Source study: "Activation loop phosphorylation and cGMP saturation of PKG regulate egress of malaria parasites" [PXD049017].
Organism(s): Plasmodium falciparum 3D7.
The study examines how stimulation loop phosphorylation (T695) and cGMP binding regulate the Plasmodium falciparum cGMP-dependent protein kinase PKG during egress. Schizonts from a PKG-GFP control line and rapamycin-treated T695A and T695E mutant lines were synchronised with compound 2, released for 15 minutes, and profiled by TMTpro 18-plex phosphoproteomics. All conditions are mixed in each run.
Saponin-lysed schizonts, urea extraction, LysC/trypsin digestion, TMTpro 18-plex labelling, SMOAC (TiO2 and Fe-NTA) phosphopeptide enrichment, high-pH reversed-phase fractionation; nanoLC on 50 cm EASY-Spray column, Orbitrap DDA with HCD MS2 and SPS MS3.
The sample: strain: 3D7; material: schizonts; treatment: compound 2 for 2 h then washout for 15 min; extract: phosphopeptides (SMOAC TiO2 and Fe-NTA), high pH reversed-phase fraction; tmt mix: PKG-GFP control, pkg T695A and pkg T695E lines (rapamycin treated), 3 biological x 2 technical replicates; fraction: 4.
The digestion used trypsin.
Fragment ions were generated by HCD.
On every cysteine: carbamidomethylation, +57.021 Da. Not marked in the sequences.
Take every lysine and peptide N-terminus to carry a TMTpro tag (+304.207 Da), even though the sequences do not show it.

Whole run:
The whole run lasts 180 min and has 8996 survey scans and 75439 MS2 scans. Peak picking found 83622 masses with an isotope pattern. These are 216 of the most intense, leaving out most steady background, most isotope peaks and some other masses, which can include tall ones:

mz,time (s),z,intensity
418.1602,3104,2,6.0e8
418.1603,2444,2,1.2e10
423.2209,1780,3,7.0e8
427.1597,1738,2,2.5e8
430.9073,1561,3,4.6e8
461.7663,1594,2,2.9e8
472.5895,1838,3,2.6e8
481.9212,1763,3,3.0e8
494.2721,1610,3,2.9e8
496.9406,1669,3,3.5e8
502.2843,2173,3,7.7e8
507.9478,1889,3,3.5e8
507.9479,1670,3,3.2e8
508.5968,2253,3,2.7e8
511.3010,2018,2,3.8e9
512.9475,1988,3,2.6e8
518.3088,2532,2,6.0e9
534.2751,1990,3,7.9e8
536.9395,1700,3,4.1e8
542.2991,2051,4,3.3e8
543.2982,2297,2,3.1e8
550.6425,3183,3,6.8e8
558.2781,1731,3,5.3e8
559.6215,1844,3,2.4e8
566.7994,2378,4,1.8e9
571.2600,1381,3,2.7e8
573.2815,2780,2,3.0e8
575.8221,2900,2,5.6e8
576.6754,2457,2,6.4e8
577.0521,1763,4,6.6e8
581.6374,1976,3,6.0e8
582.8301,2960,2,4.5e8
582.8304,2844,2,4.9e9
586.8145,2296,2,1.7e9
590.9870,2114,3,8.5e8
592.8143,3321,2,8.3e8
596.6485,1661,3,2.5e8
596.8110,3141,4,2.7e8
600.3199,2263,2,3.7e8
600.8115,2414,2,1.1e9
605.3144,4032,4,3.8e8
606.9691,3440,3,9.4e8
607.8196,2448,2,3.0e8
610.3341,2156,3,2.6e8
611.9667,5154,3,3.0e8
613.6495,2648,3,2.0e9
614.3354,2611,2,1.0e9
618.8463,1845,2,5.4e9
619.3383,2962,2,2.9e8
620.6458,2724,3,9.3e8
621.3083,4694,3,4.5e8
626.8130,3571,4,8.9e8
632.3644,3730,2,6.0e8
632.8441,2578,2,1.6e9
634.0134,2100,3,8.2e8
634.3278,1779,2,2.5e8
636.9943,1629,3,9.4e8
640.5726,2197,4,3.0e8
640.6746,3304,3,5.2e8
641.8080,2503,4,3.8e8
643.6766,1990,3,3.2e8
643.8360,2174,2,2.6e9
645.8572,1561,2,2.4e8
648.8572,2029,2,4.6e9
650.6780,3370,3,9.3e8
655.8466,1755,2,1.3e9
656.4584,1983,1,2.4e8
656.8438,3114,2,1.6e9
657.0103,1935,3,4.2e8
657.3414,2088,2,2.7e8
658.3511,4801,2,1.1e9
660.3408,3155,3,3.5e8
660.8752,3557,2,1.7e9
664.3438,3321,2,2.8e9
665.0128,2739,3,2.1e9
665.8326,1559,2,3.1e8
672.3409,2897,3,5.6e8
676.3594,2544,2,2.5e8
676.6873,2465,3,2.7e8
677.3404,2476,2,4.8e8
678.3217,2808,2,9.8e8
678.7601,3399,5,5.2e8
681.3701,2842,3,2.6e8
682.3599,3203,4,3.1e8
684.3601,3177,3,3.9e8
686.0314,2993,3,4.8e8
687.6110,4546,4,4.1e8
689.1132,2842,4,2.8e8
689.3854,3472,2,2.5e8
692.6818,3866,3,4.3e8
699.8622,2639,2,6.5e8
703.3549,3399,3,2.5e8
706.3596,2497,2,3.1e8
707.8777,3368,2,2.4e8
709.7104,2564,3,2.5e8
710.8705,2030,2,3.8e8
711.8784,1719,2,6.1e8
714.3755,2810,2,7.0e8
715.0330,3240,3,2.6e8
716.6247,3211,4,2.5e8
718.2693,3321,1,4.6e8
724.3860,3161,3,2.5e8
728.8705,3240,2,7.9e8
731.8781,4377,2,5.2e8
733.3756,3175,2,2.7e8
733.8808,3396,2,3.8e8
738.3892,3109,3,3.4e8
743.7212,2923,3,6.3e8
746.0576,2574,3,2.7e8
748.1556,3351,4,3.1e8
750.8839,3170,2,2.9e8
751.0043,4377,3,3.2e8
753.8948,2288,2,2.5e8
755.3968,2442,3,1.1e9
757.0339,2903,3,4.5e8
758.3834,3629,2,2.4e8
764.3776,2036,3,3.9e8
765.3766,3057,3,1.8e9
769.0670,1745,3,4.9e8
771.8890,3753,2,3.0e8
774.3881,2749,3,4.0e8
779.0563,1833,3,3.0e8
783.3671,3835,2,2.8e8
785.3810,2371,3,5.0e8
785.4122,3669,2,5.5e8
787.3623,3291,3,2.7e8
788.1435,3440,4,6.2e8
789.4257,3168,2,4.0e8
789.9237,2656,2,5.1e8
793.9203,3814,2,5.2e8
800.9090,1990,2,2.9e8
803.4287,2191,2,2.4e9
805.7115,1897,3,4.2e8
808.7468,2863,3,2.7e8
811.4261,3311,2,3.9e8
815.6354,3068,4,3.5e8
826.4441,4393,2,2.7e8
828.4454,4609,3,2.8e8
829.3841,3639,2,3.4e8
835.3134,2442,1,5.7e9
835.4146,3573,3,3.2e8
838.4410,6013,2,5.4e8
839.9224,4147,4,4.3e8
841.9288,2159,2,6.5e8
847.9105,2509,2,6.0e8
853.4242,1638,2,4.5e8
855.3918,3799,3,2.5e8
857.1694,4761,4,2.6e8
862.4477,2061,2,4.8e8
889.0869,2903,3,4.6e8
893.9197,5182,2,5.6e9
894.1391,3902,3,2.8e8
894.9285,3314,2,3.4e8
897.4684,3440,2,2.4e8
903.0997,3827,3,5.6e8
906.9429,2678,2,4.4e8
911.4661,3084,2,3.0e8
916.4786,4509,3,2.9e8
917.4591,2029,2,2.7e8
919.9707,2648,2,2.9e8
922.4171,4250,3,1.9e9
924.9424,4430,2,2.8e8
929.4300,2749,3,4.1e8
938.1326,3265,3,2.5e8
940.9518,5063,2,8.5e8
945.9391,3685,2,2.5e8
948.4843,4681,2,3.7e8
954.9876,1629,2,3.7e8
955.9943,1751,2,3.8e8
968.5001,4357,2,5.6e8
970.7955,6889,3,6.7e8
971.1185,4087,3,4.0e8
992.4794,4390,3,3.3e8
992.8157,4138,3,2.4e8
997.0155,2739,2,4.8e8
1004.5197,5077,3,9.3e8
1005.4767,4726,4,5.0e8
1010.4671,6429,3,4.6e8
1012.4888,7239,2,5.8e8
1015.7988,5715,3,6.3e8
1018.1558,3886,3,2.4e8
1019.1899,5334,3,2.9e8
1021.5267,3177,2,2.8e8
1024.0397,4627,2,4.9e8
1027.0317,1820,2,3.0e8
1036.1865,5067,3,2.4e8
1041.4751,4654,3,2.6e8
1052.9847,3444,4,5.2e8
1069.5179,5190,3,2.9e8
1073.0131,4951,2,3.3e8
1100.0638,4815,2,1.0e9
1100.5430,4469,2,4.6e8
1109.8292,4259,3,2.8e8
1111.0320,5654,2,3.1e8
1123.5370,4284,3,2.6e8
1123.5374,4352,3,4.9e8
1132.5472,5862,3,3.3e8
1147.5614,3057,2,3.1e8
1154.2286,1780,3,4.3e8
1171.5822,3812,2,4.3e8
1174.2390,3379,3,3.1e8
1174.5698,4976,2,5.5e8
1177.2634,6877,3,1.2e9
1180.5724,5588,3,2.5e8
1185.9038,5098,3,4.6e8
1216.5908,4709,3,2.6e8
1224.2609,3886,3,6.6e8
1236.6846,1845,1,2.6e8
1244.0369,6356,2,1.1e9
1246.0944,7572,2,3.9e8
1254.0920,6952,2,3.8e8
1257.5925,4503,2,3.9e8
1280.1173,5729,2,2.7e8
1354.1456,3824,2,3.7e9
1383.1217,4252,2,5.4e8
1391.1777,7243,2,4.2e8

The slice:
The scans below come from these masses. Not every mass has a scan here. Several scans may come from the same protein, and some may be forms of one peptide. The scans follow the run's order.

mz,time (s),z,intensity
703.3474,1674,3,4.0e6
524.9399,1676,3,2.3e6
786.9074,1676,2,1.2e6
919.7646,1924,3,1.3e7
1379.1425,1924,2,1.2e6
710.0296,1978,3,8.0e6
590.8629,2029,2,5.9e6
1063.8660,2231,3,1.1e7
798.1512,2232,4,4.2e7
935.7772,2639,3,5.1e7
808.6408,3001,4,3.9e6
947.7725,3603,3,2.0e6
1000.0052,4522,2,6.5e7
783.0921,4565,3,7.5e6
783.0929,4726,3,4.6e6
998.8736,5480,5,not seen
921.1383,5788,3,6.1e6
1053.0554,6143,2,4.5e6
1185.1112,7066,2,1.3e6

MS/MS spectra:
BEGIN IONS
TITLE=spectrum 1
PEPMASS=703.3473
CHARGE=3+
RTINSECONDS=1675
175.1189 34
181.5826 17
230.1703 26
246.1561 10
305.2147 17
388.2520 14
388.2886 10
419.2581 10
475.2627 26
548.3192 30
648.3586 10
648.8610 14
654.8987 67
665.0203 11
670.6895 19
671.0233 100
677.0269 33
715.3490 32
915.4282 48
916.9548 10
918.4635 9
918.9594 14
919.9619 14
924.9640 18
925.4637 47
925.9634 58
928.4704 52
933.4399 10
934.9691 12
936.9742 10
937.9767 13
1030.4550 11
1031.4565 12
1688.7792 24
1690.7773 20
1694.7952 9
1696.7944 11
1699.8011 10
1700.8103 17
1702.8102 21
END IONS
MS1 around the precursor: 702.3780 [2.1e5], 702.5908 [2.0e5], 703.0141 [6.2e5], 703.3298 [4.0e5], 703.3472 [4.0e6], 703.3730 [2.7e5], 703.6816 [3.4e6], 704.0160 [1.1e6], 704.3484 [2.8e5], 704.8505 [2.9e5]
Assignment: NKEDAEGNS(ph)TQAR
How sure: confident, 98%
Protein: Protein PFC0760c (PFC0760c, O77384)
Ion assignments: 175.1189 (y1); 246.1561 (y2); 475.2627 (y4); 419.2581 (b1); 548.3192 (b4++); 648.3586 (b6++); 715.3490 (y7-H3PO4); 915.4282 (y9-H3PO4); 1030.4550 (y10-H3PO4); 670.6895 (precursor-H3PO4+++); 305.2147 (cleaved tag); 648.8610 (b6++ M+1); 1031.4565 (y10-H3PO4 M+1)

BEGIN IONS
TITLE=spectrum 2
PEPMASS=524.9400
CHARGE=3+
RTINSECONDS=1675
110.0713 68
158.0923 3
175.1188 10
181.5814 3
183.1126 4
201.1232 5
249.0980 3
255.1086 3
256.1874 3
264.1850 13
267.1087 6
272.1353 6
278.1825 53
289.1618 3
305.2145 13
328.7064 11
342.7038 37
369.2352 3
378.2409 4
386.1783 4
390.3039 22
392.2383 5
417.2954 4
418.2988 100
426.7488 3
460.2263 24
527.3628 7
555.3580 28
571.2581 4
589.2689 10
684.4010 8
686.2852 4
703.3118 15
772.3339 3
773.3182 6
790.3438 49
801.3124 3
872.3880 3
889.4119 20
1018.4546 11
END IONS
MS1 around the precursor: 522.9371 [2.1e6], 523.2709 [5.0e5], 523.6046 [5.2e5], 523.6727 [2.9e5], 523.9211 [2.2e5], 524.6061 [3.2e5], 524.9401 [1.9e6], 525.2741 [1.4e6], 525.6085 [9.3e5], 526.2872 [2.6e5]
Assignment: IHEVSNEGNNR
How sure: confident, 99%
Protein: Sel1 repeat-containing protein, putative (PF3D7_0204100, Q9TY98)
Ion assignments: 175.1188 (y1); 289.1618 (y2); 460.2263 (y4); 589.2689 (y5); 703.3118 (y6); 790.3438 (y7); 889.4119 (y8); 1018.4546 (y9); 418.2988 (b1); 555.3580 (b2); 278.1825 (b2++); 684.4010 (b3); 342.7038 (b3++); 392.2383 (b4++); 158.0923 (y1-NH3); 272.1353 (y2-NH3); 386.1783 (y3-NH3); 571.2581 (y5-H2O); 686.2852 (y6-NH3); 772.3339 (y7-H2O); 773.3182 (y7-NH3); 872.3880 (y8-NH3); 426.7488 (b5-H2O++); 390.3039 (a1); 527.3628 (a2); 249.0980 (HE-H2O internal); 267.1087 (HE internal); 110.0713 (imm H); 305.2145 (cleaved tag)

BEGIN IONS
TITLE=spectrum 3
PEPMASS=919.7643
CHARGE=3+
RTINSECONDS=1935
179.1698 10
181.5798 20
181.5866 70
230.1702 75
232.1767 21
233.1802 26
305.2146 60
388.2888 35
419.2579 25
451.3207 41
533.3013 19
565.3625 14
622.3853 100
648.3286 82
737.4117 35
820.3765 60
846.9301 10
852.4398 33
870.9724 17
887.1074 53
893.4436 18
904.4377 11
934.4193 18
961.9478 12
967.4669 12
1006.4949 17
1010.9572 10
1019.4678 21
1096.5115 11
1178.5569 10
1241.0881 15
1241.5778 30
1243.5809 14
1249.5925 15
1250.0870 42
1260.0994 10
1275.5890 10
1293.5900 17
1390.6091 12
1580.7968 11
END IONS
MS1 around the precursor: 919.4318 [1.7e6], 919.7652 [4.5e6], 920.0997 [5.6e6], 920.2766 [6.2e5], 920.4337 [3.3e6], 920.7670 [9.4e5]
Assignment: NNDGDNKS(ph)QEDDDGNK
How sure: confident, 99%
Protein: Protein PFC0760c (PFC0760c, O77384)
Ion assignments: 451.3207 (y1); 565.3625 (y2); 622.3853 (y3); 737.4117 (y4); 852.4398 (y5); 967.4669 (y6); 1096.5115 (y7); 419.2579 (b1); 533.3013 (b2); 648.3286 (b3); 820.3765 (b5); 934.4193 (b6); 1293.5900 (y9-H3PO4); 1006.4949 (y13-H3PO4++); 846.9301 (b10-H3PO4++); 904.4377 (b11-H3PO4++); 961.9478 (b12-H3PO4++); 1019.4678 (b13-H3PO4++); 887.1074 (precursor-H3PO4+++); 305.2146 (cleaved tag)

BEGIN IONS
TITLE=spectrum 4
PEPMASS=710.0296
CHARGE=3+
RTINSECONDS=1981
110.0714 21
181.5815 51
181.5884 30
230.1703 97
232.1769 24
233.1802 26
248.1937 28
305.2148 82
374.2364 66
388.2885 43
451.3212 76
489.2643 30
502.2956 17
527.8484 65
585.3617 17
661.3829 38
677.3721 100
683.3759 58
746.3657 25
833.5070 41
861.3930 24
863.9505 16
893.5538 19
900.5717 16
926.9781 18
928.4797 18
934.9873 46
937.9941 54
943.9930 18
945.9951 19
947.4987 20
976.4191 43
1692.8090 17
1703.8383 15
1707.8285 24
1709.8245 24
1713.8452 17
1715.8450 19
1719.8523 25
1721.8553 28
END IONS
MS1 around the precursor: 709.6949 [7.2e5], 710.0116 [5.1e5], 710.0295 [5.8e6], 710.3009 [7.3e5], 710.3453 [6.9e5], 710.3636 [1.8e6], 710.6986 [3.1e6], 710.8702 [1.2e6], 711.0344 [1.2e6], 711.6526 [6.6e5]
Assignment: S(ph)QEDDDGNKK
How sure: confident, 99%
Protein: Protein PFC0760c (PFC0760c, O77384)
Ion assignments: 451.3212 (y1); 527.8484 (y4++); 585.3617 (y5++); 502.2956 (b2-H3PO4); 746.3657 (b4-H3PO4); 861.3930 (b5-H3PO4); 976.4191 (b6-H3PO4); 677.3721 (precursor-H3PO4+++); 305.2148 (cleaved tag)

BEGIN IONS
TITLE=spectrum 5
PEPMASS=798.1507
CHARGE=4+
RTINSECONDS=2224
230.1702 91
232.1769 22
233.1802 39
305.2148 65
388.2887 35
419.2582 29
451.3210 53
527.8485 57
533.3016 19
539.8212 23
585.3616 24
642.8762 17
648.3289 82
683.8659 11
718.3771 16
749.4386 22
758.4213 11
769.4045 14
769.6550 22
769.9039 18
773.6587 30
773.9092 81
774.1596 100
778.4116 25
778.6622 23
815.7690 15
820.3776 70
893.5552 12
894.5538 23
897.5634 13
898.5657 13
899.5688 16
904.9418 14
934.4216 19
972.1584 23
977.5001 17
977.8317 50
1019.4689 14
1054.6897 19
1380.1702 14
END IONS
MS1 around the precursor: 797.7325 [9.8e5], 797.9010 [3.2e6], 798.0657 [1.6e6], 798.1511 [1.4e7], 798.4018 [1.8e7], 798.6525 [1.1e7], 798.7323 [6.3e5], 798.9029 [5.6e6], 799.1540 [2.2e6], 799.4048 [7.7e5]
Compared with scan 3, this peptide measures about 432.30 Da heavier. The peaks in common include that scan's b1, b2, b3, b5, b6 and y1. Shifted by that mass: scan 3's y3 to 1054.6897 (y4 here).
Assignment: NNDGDNKS(ph)QEDDDGNKK
How sure: confident, 99%
Protein: Protein PFC0760c (PFC0760c, O77384)
Ion assignments: 451.3210 (y1); 1054.6897 (y4); 527.8485 (y4++); 585.3616 (y5++); 642.8762 (y6++); 419.2582 (b1); 533.3016 (b2); 648.3289 (b3); 820.3776 (b5); 934.4216 (b6); 683.8659 (b7++); 718.3771 (b8-H3PO4++); 1019.4689 (b13-H3PO4++); 773.6587 (precursor-H3PO4++++); 305.2148 (cleaved tag); 773.9092 (precursor-H3PO4++++ M+1); 774.1596 (precursor-H3PO4++++ M+2)

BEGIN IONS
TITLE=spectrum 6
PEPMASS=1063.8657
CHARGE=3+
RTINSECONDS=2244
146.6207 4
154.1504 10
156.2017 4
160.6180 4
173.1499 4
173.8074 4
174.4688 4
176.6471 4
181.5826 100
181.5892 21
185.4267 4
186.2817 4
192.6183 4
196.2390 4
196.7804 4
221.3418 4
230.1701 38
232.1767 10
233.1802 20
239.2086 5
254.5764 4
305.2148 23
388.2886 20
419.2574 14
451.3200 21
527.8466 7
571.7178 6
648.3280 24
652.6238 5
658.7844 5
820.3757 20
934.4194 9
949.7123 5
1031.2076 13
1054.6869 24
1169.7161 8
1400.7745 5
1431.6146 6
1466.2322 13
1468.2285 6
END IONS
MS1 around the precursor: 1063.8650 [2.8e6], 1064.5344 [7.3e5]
The same neutral mass as scan 5, in a different charge state and at about the same time. Recurring here: scan 5's b1, b3, b5, b6, y1, y4 and y4++.
Assignment: NNDGDNKS(ph)QEDDDGNKK
How sure: probable, 90%
Protein: Protein PFC0760c (PFC0760c, O77384)
Ion assignments: 451.3200 (y1); 1054.6869 (y4); 527.8466 (y4++); 1169.7161 (y5); 419.2574 (b1); 648.3280 (b3); 820.3757 (b5); 934.4194 (b6); 1031.2076 (precursor-H3PO4+++); 305.2148 (cleaved tag)

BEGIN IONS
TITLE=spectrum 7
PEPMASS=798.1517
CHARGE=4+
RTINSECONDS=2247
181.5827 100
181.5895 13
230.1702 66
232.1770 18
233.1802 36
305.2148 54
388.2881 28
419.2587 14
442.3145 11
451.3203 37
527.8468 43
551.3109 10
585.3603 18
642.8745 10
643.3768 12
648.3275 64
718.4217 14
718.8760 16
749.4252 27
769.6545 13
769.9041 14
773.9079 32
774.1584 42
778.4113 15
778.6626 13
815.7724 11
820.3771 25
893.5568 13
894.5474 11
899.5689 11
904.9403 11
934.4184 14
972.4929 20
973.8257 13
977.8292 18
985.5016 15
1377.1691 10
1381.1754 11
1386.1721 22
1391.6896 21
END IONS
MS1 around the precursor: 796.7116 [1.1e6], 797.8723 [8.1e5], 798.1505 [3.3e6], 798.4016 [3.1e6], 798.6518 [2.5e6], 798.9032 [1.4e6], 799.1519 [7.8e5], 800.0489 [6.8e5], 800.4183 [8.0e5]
Same neutral mass as scan 6, at another charge and at about the same time. Shared peaks include scan 6's b1, b3, b5, b6, y1 and y4++.
Assignment: NNDGDNKS(ph)QEDDDGNKK
How sure: confident, 99%
Protein: Protein PFC0760c (PFC0760c, O77384)
Ion assignments: 451.3203 (y1); 442.3145 (y2++); 527.8468 (y4++); 585.3603 (y5++); 642.8745 (y6++); 1386.1721 (y16++); 419.2587 (b1); 648.3275 (b3); 820.3771 (b5); 934.4184 (b6); 1377.1691 (y16-H2O++); 305.2148 (cleaved tag); 643.3768 (y6++ M+1)

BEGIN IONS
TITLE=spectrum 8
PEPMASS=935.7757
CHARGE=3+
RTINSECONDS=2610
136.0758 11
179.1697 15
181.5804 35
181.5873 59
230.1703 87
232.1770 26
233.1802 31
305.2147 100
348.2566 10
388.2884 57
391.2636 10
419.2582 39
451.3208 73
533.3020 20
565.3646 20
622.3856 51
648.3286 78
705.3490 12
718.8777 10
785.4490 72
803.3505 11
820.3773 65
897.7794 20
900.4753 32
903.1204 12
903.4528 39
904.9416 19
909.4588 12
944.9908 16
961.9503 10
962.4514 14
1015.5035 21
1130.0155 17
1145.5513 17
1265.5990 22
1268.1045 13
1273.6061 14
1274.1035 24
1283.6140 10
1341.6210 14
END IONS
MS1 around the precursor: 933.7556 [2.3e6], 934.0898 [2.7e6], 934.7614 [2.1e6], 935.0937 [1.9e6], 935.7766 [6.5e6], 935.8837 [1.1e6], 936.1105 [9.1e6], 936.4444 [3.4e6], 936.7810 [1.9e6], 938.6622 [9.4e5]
Assignment: NNDGDNKS(ph)QEDDYGNK
How sure: confident, 99%
Protein: Protein PFC0760c (PFC0760c, O77384)
Ion assignments: 451.3208 (y1); 565.3646 (y2); 622.3856 (y3); 785.4490 (y4); 900.4753 (y5); 1015.5035 (y6); 419.2582 (b1); 533.3020 (b2); 648.3286 (b3); 705.3490 (b4); 820.3773 (b5); 1341.6210 (y9-H3PO4); 803.3505 (b5-NH3); 961.9503 (b12-H3PO4++); 391.2636 (a1); 903.1204 (precursor-H3PO4+++); 136.0758 (imm Y); 305.2147 (cleaved tag); 962.4514 (b12-H3PO4++ M+1)

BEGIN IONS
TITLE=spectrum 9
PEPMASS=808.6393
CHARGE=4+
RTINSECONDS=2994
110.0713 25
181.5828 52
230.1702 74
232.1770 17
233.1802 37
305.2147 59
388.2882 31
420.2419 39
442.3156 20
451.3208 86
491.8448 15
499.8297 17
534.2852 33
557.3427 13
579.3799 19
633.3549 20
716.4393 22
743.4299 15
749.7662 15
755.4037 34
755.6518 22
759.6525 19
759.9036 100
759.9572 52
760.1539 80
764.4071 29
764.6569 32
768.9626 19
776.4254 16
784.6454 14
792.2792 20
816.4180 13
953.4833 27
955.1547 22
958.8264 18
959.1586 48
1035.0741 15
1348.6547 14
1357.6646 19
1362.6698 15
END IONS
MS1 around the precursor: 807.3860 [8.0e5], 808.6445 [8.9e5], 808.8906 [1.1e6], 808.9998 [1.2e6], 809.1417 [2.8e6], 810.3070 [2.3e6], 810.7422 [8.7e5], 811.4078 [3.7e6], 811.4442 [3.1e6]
Assignment: DNVS(ph)NES(ph)NSKCDDDKK
How sure: possible, 50%
Could also be: DNVS(ph)NESNS(ph)KCDDDKK, unlikely, 35%; DNVSNES(ph)NS(ph)KCDDDKK, unlikely, 10%
The peaks do not settle the modification site.
Protein: Protein PFC0760c (PFC0760c, O77384)
Ion assignments for the leading candidate: 451.3208 (y1); 442.3156 (y2++); 499.8297 (y3++); 557.3427 (y4++); 420.2419 (b1); 534.2852 (b2); 633.3549 (b3); 1357.6646 (y15-H3PO4++); 816.4180 (b5-H3PO4); 305.2147 (cleaved tag)

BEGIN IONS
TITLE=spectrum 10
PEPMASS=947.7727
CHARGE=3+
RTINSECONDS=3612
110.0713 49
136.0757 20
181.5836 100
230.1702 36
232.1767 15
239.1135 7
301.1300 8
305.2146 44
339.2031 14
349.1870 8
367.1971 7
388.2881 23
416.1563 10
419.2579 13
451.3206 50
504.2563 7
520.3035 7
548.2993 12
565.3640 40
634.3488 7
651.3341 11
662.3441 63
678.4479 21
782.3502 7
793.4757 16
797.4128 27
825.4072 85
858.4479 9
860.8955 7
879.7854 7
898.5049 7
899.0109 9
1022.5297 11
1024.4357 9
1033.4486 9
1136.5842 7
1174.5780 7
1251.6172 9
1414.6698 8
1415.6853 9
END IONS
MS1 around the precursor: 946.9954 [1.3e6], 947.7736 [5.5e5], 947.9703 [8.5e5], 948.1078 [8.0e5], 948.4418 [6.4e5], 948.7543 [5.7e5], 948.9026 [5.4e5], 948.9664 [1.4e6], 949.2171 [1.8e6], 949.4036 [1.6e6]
Assignment: NENYPVS(ph)THYDNNDDINK picked at isotope +1
How sure: likely, 75%
Could also be: NENYPVST(ph)HYDNNDDINK picked at isotope +1, unlikely, 20%
The peaks do not settle the modification site.
Protein: Protein PFC0760c (PFC0760c, O77384)
Ion assignments for the leading candidate: 451.3206 (y1); 565.3640 (y2); 678.4479 (y3); 793.4757 (y4); 1136.5842 (y7); 1251.6172 (y8); 1414.6698 (y9); 419.2579 (b1); 548.2993 (b2); 662.3441 (b3); 825.4072 (b4); 860.8955 (b12-H3PO4++); 520.3035 (a2); 634.3488 (a3); 797.4128 (a4); 239.1135 (TH internal); 301.1300 (HY internal); 416.1563 (HYD internal); 110.0713 (imm H); 136.0757 (imm Y); 305.2146 (cleaved tag); 1415.6853 (y9 M+1)

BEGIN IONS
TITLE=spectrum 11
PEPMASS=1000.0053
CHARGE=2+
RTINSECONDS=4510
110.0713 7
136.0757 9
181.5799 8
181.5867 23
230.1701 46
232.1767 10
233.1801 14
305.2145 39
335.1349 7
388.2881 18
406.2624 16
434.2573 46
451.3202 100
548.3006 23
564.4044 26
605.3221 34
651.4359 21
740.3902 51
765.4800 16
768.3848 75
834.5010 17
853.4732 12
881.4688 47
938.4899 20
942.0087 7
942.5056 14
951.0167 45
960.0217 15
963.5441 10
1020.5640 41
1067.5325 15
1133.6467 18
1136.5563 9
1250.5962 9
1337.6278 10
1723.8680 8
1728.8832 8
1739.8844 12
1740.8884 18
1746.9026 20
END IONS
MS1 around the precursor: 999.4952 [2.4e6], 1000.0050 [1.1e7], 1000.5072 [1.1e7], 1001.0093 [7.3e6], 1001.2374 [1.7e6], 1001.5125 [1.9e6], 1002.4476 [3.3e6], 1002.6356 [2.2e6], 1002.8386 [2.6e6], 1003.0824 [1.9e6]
Assignment: ENGYLGES(ph)NSIK
How sure: confident, 99%
Protein: Protein PFC0760c (PFC0760c, O77384)
Ion assignments: 451.3202 (y1); 564.4044 (y2); 651.4359 (y3); 765.4800 (y4); 434.2573 (b1); 548.3006 (b2); 605.3221 (b3); 768.3848 (b4); 881.4688 (b5); 938.4899 (b6); 1067.5325 (b7); 834.5010 (y5-H3PO4); 963.5441 (y6-H3PO4); 1020.5640 (y7-H3PO4); 1133.6467 (y8-H3PO4); 1136.5563 (b8-H3PO4); 1250.5962 (b9-H3PO4); 1337.6278 (b10-H3PO4); 406.2624 (a1); 740.3902 (a4); 853.4732 (a5); 951.0167 (precursor-H3PO4++); 335.1349 (NGY internal); 136.0757 (imm Y); 305.2145 (cleaved tag)

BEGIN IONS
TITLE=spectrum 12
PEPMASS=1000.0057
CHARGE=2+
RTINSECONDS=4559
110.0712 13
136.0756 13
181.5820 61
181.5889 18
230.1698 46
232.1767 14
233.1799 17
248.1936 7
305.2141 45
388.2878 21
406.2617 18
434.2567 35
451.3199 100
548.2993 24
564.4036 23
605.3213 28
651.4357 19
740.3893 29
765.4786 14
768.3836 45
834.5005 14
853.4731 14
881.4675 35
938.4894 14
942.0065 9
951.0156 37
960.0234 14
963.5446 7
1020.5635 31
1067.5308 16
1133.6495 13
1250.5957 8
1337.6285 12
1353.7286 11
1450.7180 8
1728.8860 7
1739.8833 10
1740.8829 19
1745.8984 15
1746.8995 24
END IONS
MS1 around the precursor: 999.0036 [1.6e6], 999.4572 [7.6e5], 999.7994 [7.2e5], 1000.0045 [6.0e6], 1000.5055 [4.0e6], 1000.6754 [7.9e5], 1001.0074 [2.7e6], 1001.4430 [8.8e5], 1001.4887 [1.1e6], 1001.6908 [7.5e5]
Same precursor as scan 11. Shared peaks include that scan's b4, b5, b6, b7, y1, y2, y3 and y4.
Assignment: ENGYLGES(ph)NSIK
How sure: confident, 99%
Protein: Protein PFC0760c (PFC0760c, O77384)
Ion assignments: 451.3199 (y1); 564.4036 (y2); 651.4357 (y3); 765.4786 (y4); 434.2567 (b1); 548.2993 (b2); 605.3213 (b3); 768.3836 (b4); 881.4675 (b5); 938.4894 (b6); 1067.5308 (b7); 834.5005 (y5-H3PO4); 963.5446 (y6-H3PO4); 1020.5635 (y7-H3PO4); 1133.6495 (y8-H3PO4); 1353.7286 (y10-H3PO4); 1250.5957 (b9-H3PO4); 1337.6285 (b10-H3PO4); 1450.7180 (b11-H3PO4); 406.2617 (a1); 740.3893 (a4); 853.4731 (a5); 951.0156 (precursor-H3PO4++); 136.0756 (imm Y); 305.2141 (cleaved tag)

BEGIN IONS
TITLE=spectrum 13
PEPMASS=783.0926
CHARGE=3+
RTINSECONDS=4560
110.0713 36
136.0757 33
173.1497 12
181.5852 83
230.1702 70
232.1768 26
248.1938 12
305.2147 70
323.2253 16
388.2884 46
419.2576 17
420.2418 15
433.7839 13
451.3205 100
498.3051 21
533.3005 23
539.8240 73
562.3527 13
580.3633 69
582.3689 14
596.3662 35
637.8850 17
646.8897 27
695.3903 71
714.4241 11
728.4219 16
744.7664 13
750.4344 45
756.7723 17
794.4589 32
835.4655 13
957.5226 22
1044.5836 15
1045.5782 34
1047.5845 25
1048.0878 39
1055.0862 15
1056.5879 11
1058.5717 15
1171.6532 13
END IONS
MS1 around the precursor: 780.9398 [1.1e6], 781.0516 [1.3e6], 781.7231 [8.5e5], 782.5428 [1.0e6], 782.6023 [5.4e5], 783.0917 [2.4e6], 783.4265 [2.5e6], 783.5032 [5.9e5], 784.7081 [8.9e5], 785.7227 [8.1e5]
Assignment: KEET(ph)LTYVDEK
How sure: confident, 99%
Protein: Protein PFC0760c (PFC0760c, O77384)
Ion assignments: 451.3205 (y1); 580.3633 (y2); 695.3903 (y3); 794.4589 (y4); 957.5226 (y5); 1058.5717 (y6); 1171.6532 (y7); 433.7839 (b2++); 498.3051 (b3++); 562.3527 (y2-H2O); 539.8240 (b4-H3PO4++); 596.3662 (b5-H3PO4++); 646.8897 (b6-H3PO4++); 728.4219 (b7-H3PO4++); 835.4655 (b9-H3PO4++); 750.4344 (precursor-H3PO4+++); 136.0757 (imm Y); 305.2147 (cleaved tag)

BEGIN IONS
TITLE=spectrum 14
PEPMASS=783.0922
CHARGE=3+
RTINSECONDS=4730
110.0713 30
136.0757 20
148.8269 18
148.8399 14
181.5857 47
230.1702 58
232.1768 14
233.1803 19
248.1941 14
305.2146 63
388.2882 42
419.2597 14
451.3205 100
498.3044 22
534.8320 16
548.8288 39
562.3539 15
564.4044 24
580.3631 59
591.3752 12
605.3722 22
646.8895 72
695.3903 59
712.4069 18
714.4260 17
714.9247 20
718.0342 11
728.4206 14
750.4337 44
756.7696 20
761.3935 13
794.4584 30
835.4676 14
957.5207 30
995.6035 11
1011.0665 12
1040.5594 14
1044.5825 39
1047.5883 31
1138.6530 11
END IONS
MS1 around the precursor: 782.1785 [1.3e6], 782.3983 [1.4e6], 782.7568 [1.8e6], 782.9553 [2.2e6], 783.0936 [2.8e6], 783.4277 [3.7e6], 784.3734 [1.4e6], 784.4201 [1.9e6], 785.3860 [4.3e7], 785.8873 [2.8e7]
The same precursor as scan 13, but 3 min later. A modification may sit on another residue here, which would move the fragments between the two sites. Recurring here: scan 13's b3++, y1, y2, y3, y4 and y5.
Assignment: KEETLT(ph)YVDEK
How sure: confident, 99%
Protein: Protein PFC0760c (PFC0760c, O77384)
Ion assignments: 451.3205 (y1); 580.3631 (y2); 695.3903 (y3); 794.4584 (y4); 957.5207 (y5); 995.6035 (b3); 498.3044 (b3++); 548.8288 (b4++); 605.3722 (b5++); 562.3539 (y2-H2O); 1040.5594 (y6-H3PO4); 646.8895 (b6-H3PO4++); 728.4206 (b7-H3PO4++); 835.4676 (b9-H3PO4++); 750.4337 (precursor-H3PO4+++); 136.0757 (imm Y); 305.2146 (cleaved tag)

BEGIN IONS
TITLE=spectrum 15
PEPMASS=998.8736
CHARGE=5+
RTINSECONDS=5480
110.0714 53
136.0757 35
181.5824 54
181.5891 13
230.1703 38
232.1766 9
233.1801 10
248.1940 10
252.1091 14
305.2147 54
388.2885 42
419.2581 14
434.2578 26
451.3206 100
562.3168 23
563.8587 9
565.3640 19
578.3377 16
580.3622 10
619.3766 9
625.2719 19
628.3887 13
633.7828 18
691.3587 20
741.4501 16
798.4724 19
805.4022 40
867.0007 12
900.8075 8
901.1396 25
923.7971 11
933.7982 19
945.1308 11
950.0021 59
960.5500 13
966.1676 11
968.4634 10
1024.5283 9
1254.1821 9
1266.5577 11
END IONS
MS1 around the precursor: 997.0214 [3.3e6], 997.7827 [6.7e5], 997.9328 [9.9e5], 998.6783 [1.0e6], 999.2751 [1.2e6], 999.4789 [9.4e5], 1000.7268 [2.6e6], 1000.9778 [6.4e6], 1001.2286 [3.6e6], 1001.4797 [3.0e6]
Assignment: EQENYS(ph)NDVNTELNNHVTFEDIS(ph)VHNNIQENKK picked at isotope +2
How sure: possible, 45%
Could also be: EQENYS(ph)NDVNTELNNHVT(ph)FEDISVHNNIQENKK picked at isotope +2, unlikely, 20%; EQENYS(ph)NDVNT(ph)ELNNHVTFEDISVHNNIQENKK picked at isotope +2, unlikely, 20%
The peaks do not settle the modification site.
Protein: Protein PFC0760c (PFC0760c, O77384)
Ion assignments for the leading candidate: 451.3206 (y1); 563.8587 (y4++); 741.4501 (y7++); 798.4724 (y8++); 867.0007 (y9++); 578.3377 (y9+++); 434.2578 (b1); 562.3168 (b2); 691.3587 (b3); 805.4022 (b4); 968.4634 (b5); 619.3766 (y5-NH3++); 1266.5577 (b8-H3PO4); 252.1091 (NH internal); 110.0714 (imm H); 136.0757 (imm Y); 305.2147 (cleaved tag)

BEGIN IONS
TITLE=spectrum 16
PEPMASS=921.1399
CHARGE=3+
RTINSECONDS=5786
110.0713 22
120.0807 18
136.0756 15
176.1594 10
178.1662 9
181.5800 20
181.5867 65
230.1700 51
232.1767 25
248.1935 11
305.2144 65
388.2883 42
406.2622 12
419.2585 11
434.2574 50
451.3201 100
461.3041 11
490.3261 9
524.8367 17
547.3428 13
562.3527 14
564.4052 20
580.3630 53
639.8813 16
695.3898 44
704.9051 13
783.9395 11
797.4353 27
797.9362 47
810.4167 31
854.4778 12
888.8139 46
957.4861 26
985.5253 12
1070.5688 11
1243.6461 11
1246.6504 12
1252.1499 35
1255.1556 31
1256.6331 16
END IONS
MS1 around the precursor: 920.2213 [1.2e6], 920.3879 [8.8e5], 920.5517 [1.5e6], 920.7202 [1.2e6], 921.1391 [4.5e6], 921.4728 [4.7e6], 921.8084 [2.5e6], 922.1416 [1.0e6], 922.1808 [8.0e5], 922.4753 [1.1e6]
Assignment: ELKS(ph)TEEGELFDDEK
How sure: probable, 95%
Protein: Protein PFC0760c (PFC0760c, O77384)
Ion assignments: 451.3201 (y1); 580.3630 (y2); 695.3898 (y3); 810.4167 (y4); 957.4861 (y5); 1070.5688 (y6); 1256.6331 (y8); 434.2574 (b1); 547.3428 (b2); 490.3261 (b3++); 562.3527 (y2-H2O); 524.8367 (b4-H3PO4++); 639.8813 (b6-H3PO4++); 797.4353 (b9-H3PO4++); 406.2622 (a1); 120.0807 (imm F); 305.2144 (cleaved tag); 797.9362 (b9-H3PO4++ M+1)

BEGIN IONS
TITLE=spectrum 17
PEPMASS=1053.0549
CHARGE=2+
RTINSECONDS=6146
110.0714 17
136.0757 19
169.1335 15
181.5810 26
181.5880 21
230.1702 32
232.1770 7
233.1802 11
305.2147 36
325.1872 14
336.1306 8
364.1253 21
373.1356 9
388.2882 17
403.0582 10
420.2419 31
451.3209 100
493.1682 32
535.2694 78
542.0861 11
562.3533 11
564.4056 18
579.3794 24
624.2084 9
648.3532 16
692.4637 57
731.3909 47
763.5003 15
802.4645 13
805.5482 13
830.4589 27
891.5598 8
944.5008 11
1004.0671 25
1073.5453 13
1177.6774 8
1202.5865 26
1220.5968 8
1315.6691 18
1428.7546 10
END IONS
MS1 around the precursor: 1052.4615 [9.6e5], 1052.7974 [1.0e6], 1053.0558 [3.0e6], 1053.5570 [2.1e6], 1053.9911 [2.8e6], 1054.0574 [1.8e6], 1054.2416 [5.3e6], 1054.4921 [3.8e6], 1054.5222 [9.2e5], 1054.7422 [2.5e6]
Assignment: DDIT(ph)VNEEILQK
How sure: confident, 99%
Protein: asparagine--tRNA ligase (PF3D7_0211800, O96198)
Ion assignments: 451.3209 (y1); 579.3794 (y2); 692.4637 (y3); 805.5482 (y4); 1177.6774 (y7); 420.2419 (b1); 535.2694 (b2); 648.3532 (b3); 562.3533 (y2-NH3); 731.3909 (b4-H3PO4); 830.4589 (b5-H3PO4); 944.5008 (b6-H3PO4); 1073.5453 (b7-H3PO4); 1202.5865 (b8-H3PO4); 1315.6691 (b9-H3PO4); 1428.7546 (b10-H3PO4); 1004.0671 (precursor-H3PO4++); 373.1356 (NEE internal); 305.2147 (cleaved tag)

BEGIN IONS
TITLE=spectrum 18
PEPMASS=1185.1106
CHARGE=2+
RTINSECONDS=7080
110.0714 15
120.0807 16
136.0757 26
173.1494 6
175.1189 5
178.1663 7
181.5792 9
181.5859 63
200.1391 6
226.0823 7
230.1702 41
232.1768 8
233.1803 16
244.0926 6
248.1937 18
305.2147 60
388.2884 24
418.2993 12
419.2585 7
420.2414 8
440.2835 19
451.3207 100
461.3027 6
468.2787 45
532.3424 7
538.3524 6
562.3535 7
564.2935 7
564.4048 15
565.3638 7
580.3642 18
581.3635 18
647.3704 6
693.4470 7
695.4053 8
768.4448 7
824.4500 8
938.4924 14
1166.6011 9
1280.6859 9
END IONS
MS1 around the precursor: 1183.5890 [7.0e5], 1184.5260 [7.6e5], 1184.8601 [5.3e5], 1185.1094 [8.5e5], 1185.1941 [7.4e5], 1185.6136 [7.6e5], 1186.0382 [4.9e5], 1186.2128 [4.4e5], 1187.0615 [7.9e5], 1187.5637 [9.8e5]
Assignment: YINENIDLTS(ph)ELEK
How sure: possible, 60%
Could also be: YINENIDLT(ph)SELEK, possible, 40%
The peaks do not settle the modification site.
Protein: Protein PFC0760c (PFC0760c, O77384)
Ion assignments for the leading candidate: 451.3207 (y1); 580.3642 (y2); 693.4470 (y3); 468.2787 (b1); 581.3635 (b2); 695.4053 (b3); 824.4500 (b4); 938.4924 (b5); 1166.6011 (b7); 562.3535 (y2-H2O); 440.2835 (a1); 226.0823 (NE-H2O internal); 244.0926 (NE internal); 136.0757 (imm Y); 305.2147 (cleaved tag)

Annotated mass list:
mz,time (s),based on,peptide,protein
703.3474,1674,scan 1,NKEDAEGNS(ph)TQAR,PFC0760c
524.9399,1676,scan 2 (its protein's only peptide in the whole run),IHEVSNEGNNR,"Sel1 repeat-containing protein, putative (Q9TY98) (rests on one peptide)"
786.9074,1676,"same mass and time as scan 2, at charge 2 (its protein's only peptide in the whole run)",IHEVSNEGNNR,"Sel1 repeat-containing protein, putative (Q9TY98) (rests on one peptide)"
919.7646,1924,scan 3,NNDGDNKS(ph)QEDDDGNK,PFC0760c
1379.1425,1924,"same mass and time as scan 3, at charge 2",NNDGDNKS(ph)QEDDDGNK,PFC0760c
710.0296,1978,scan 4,S(ph)QEDDDGNKK,PFC0760c
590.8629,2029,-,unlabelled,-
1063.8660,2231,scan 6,NNDGDNKS(ph)QEDDDGNKK,PFC0760c
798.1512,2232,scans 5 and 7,NNDGDNKS(ph)QEDDDGNKK,PFC0760c
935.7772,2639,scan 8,NNDGDNKS(ph)QEDDYGNK,PFC0760c
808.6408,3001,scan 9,DNVS(ph)NES(ph)NSKCDDDKK (site uncertain),PFC0760c
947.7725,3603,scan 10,NENYPVS(ph)THYDNNDDINK picked at isotope +1 (site uncertain),PFC0760c
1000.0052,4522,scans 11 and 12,ENGYLGES(ph)NSIK,PFC0760c
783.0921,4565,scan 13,KEET(ph)LTYVDEK,PFC0760c
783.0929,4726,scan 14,KEETLT(ph)YVDEK,PFC0760c
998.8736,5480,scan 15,EQENYS(ph)NDVNTELNNHVTFEDIS(ph)VHNNIQENKK picked at isotope +2 (site uncertain),PFC0760c
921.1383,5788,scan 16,ELKS(ph)TEEGELFDDEK,PFC0760c
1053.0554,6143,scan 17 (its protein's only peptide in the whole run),DDIT(ph)VNEEILQK,asparagine--tRNA ligase (O96198) (rests on one peptide)
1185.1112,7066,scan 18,YINENIDLTS(ph)ELEK (site uncertain),PFC0760c

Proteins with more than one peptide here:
- Scans 1, 3, 4, 5, 6, 7, 8, 9, 10, 11, 12, 13, 14, 15, 16 and 18: 12 peptides of Protein PFC0760c (PFC0760c, O77384). These scans cover residues 126-140, 1042-1058, 1078-1093, 1492-1504, 2178-2191, 2801-2827, 2837-2854, 2985-2996 and 3047-3079 of its 3394 residues.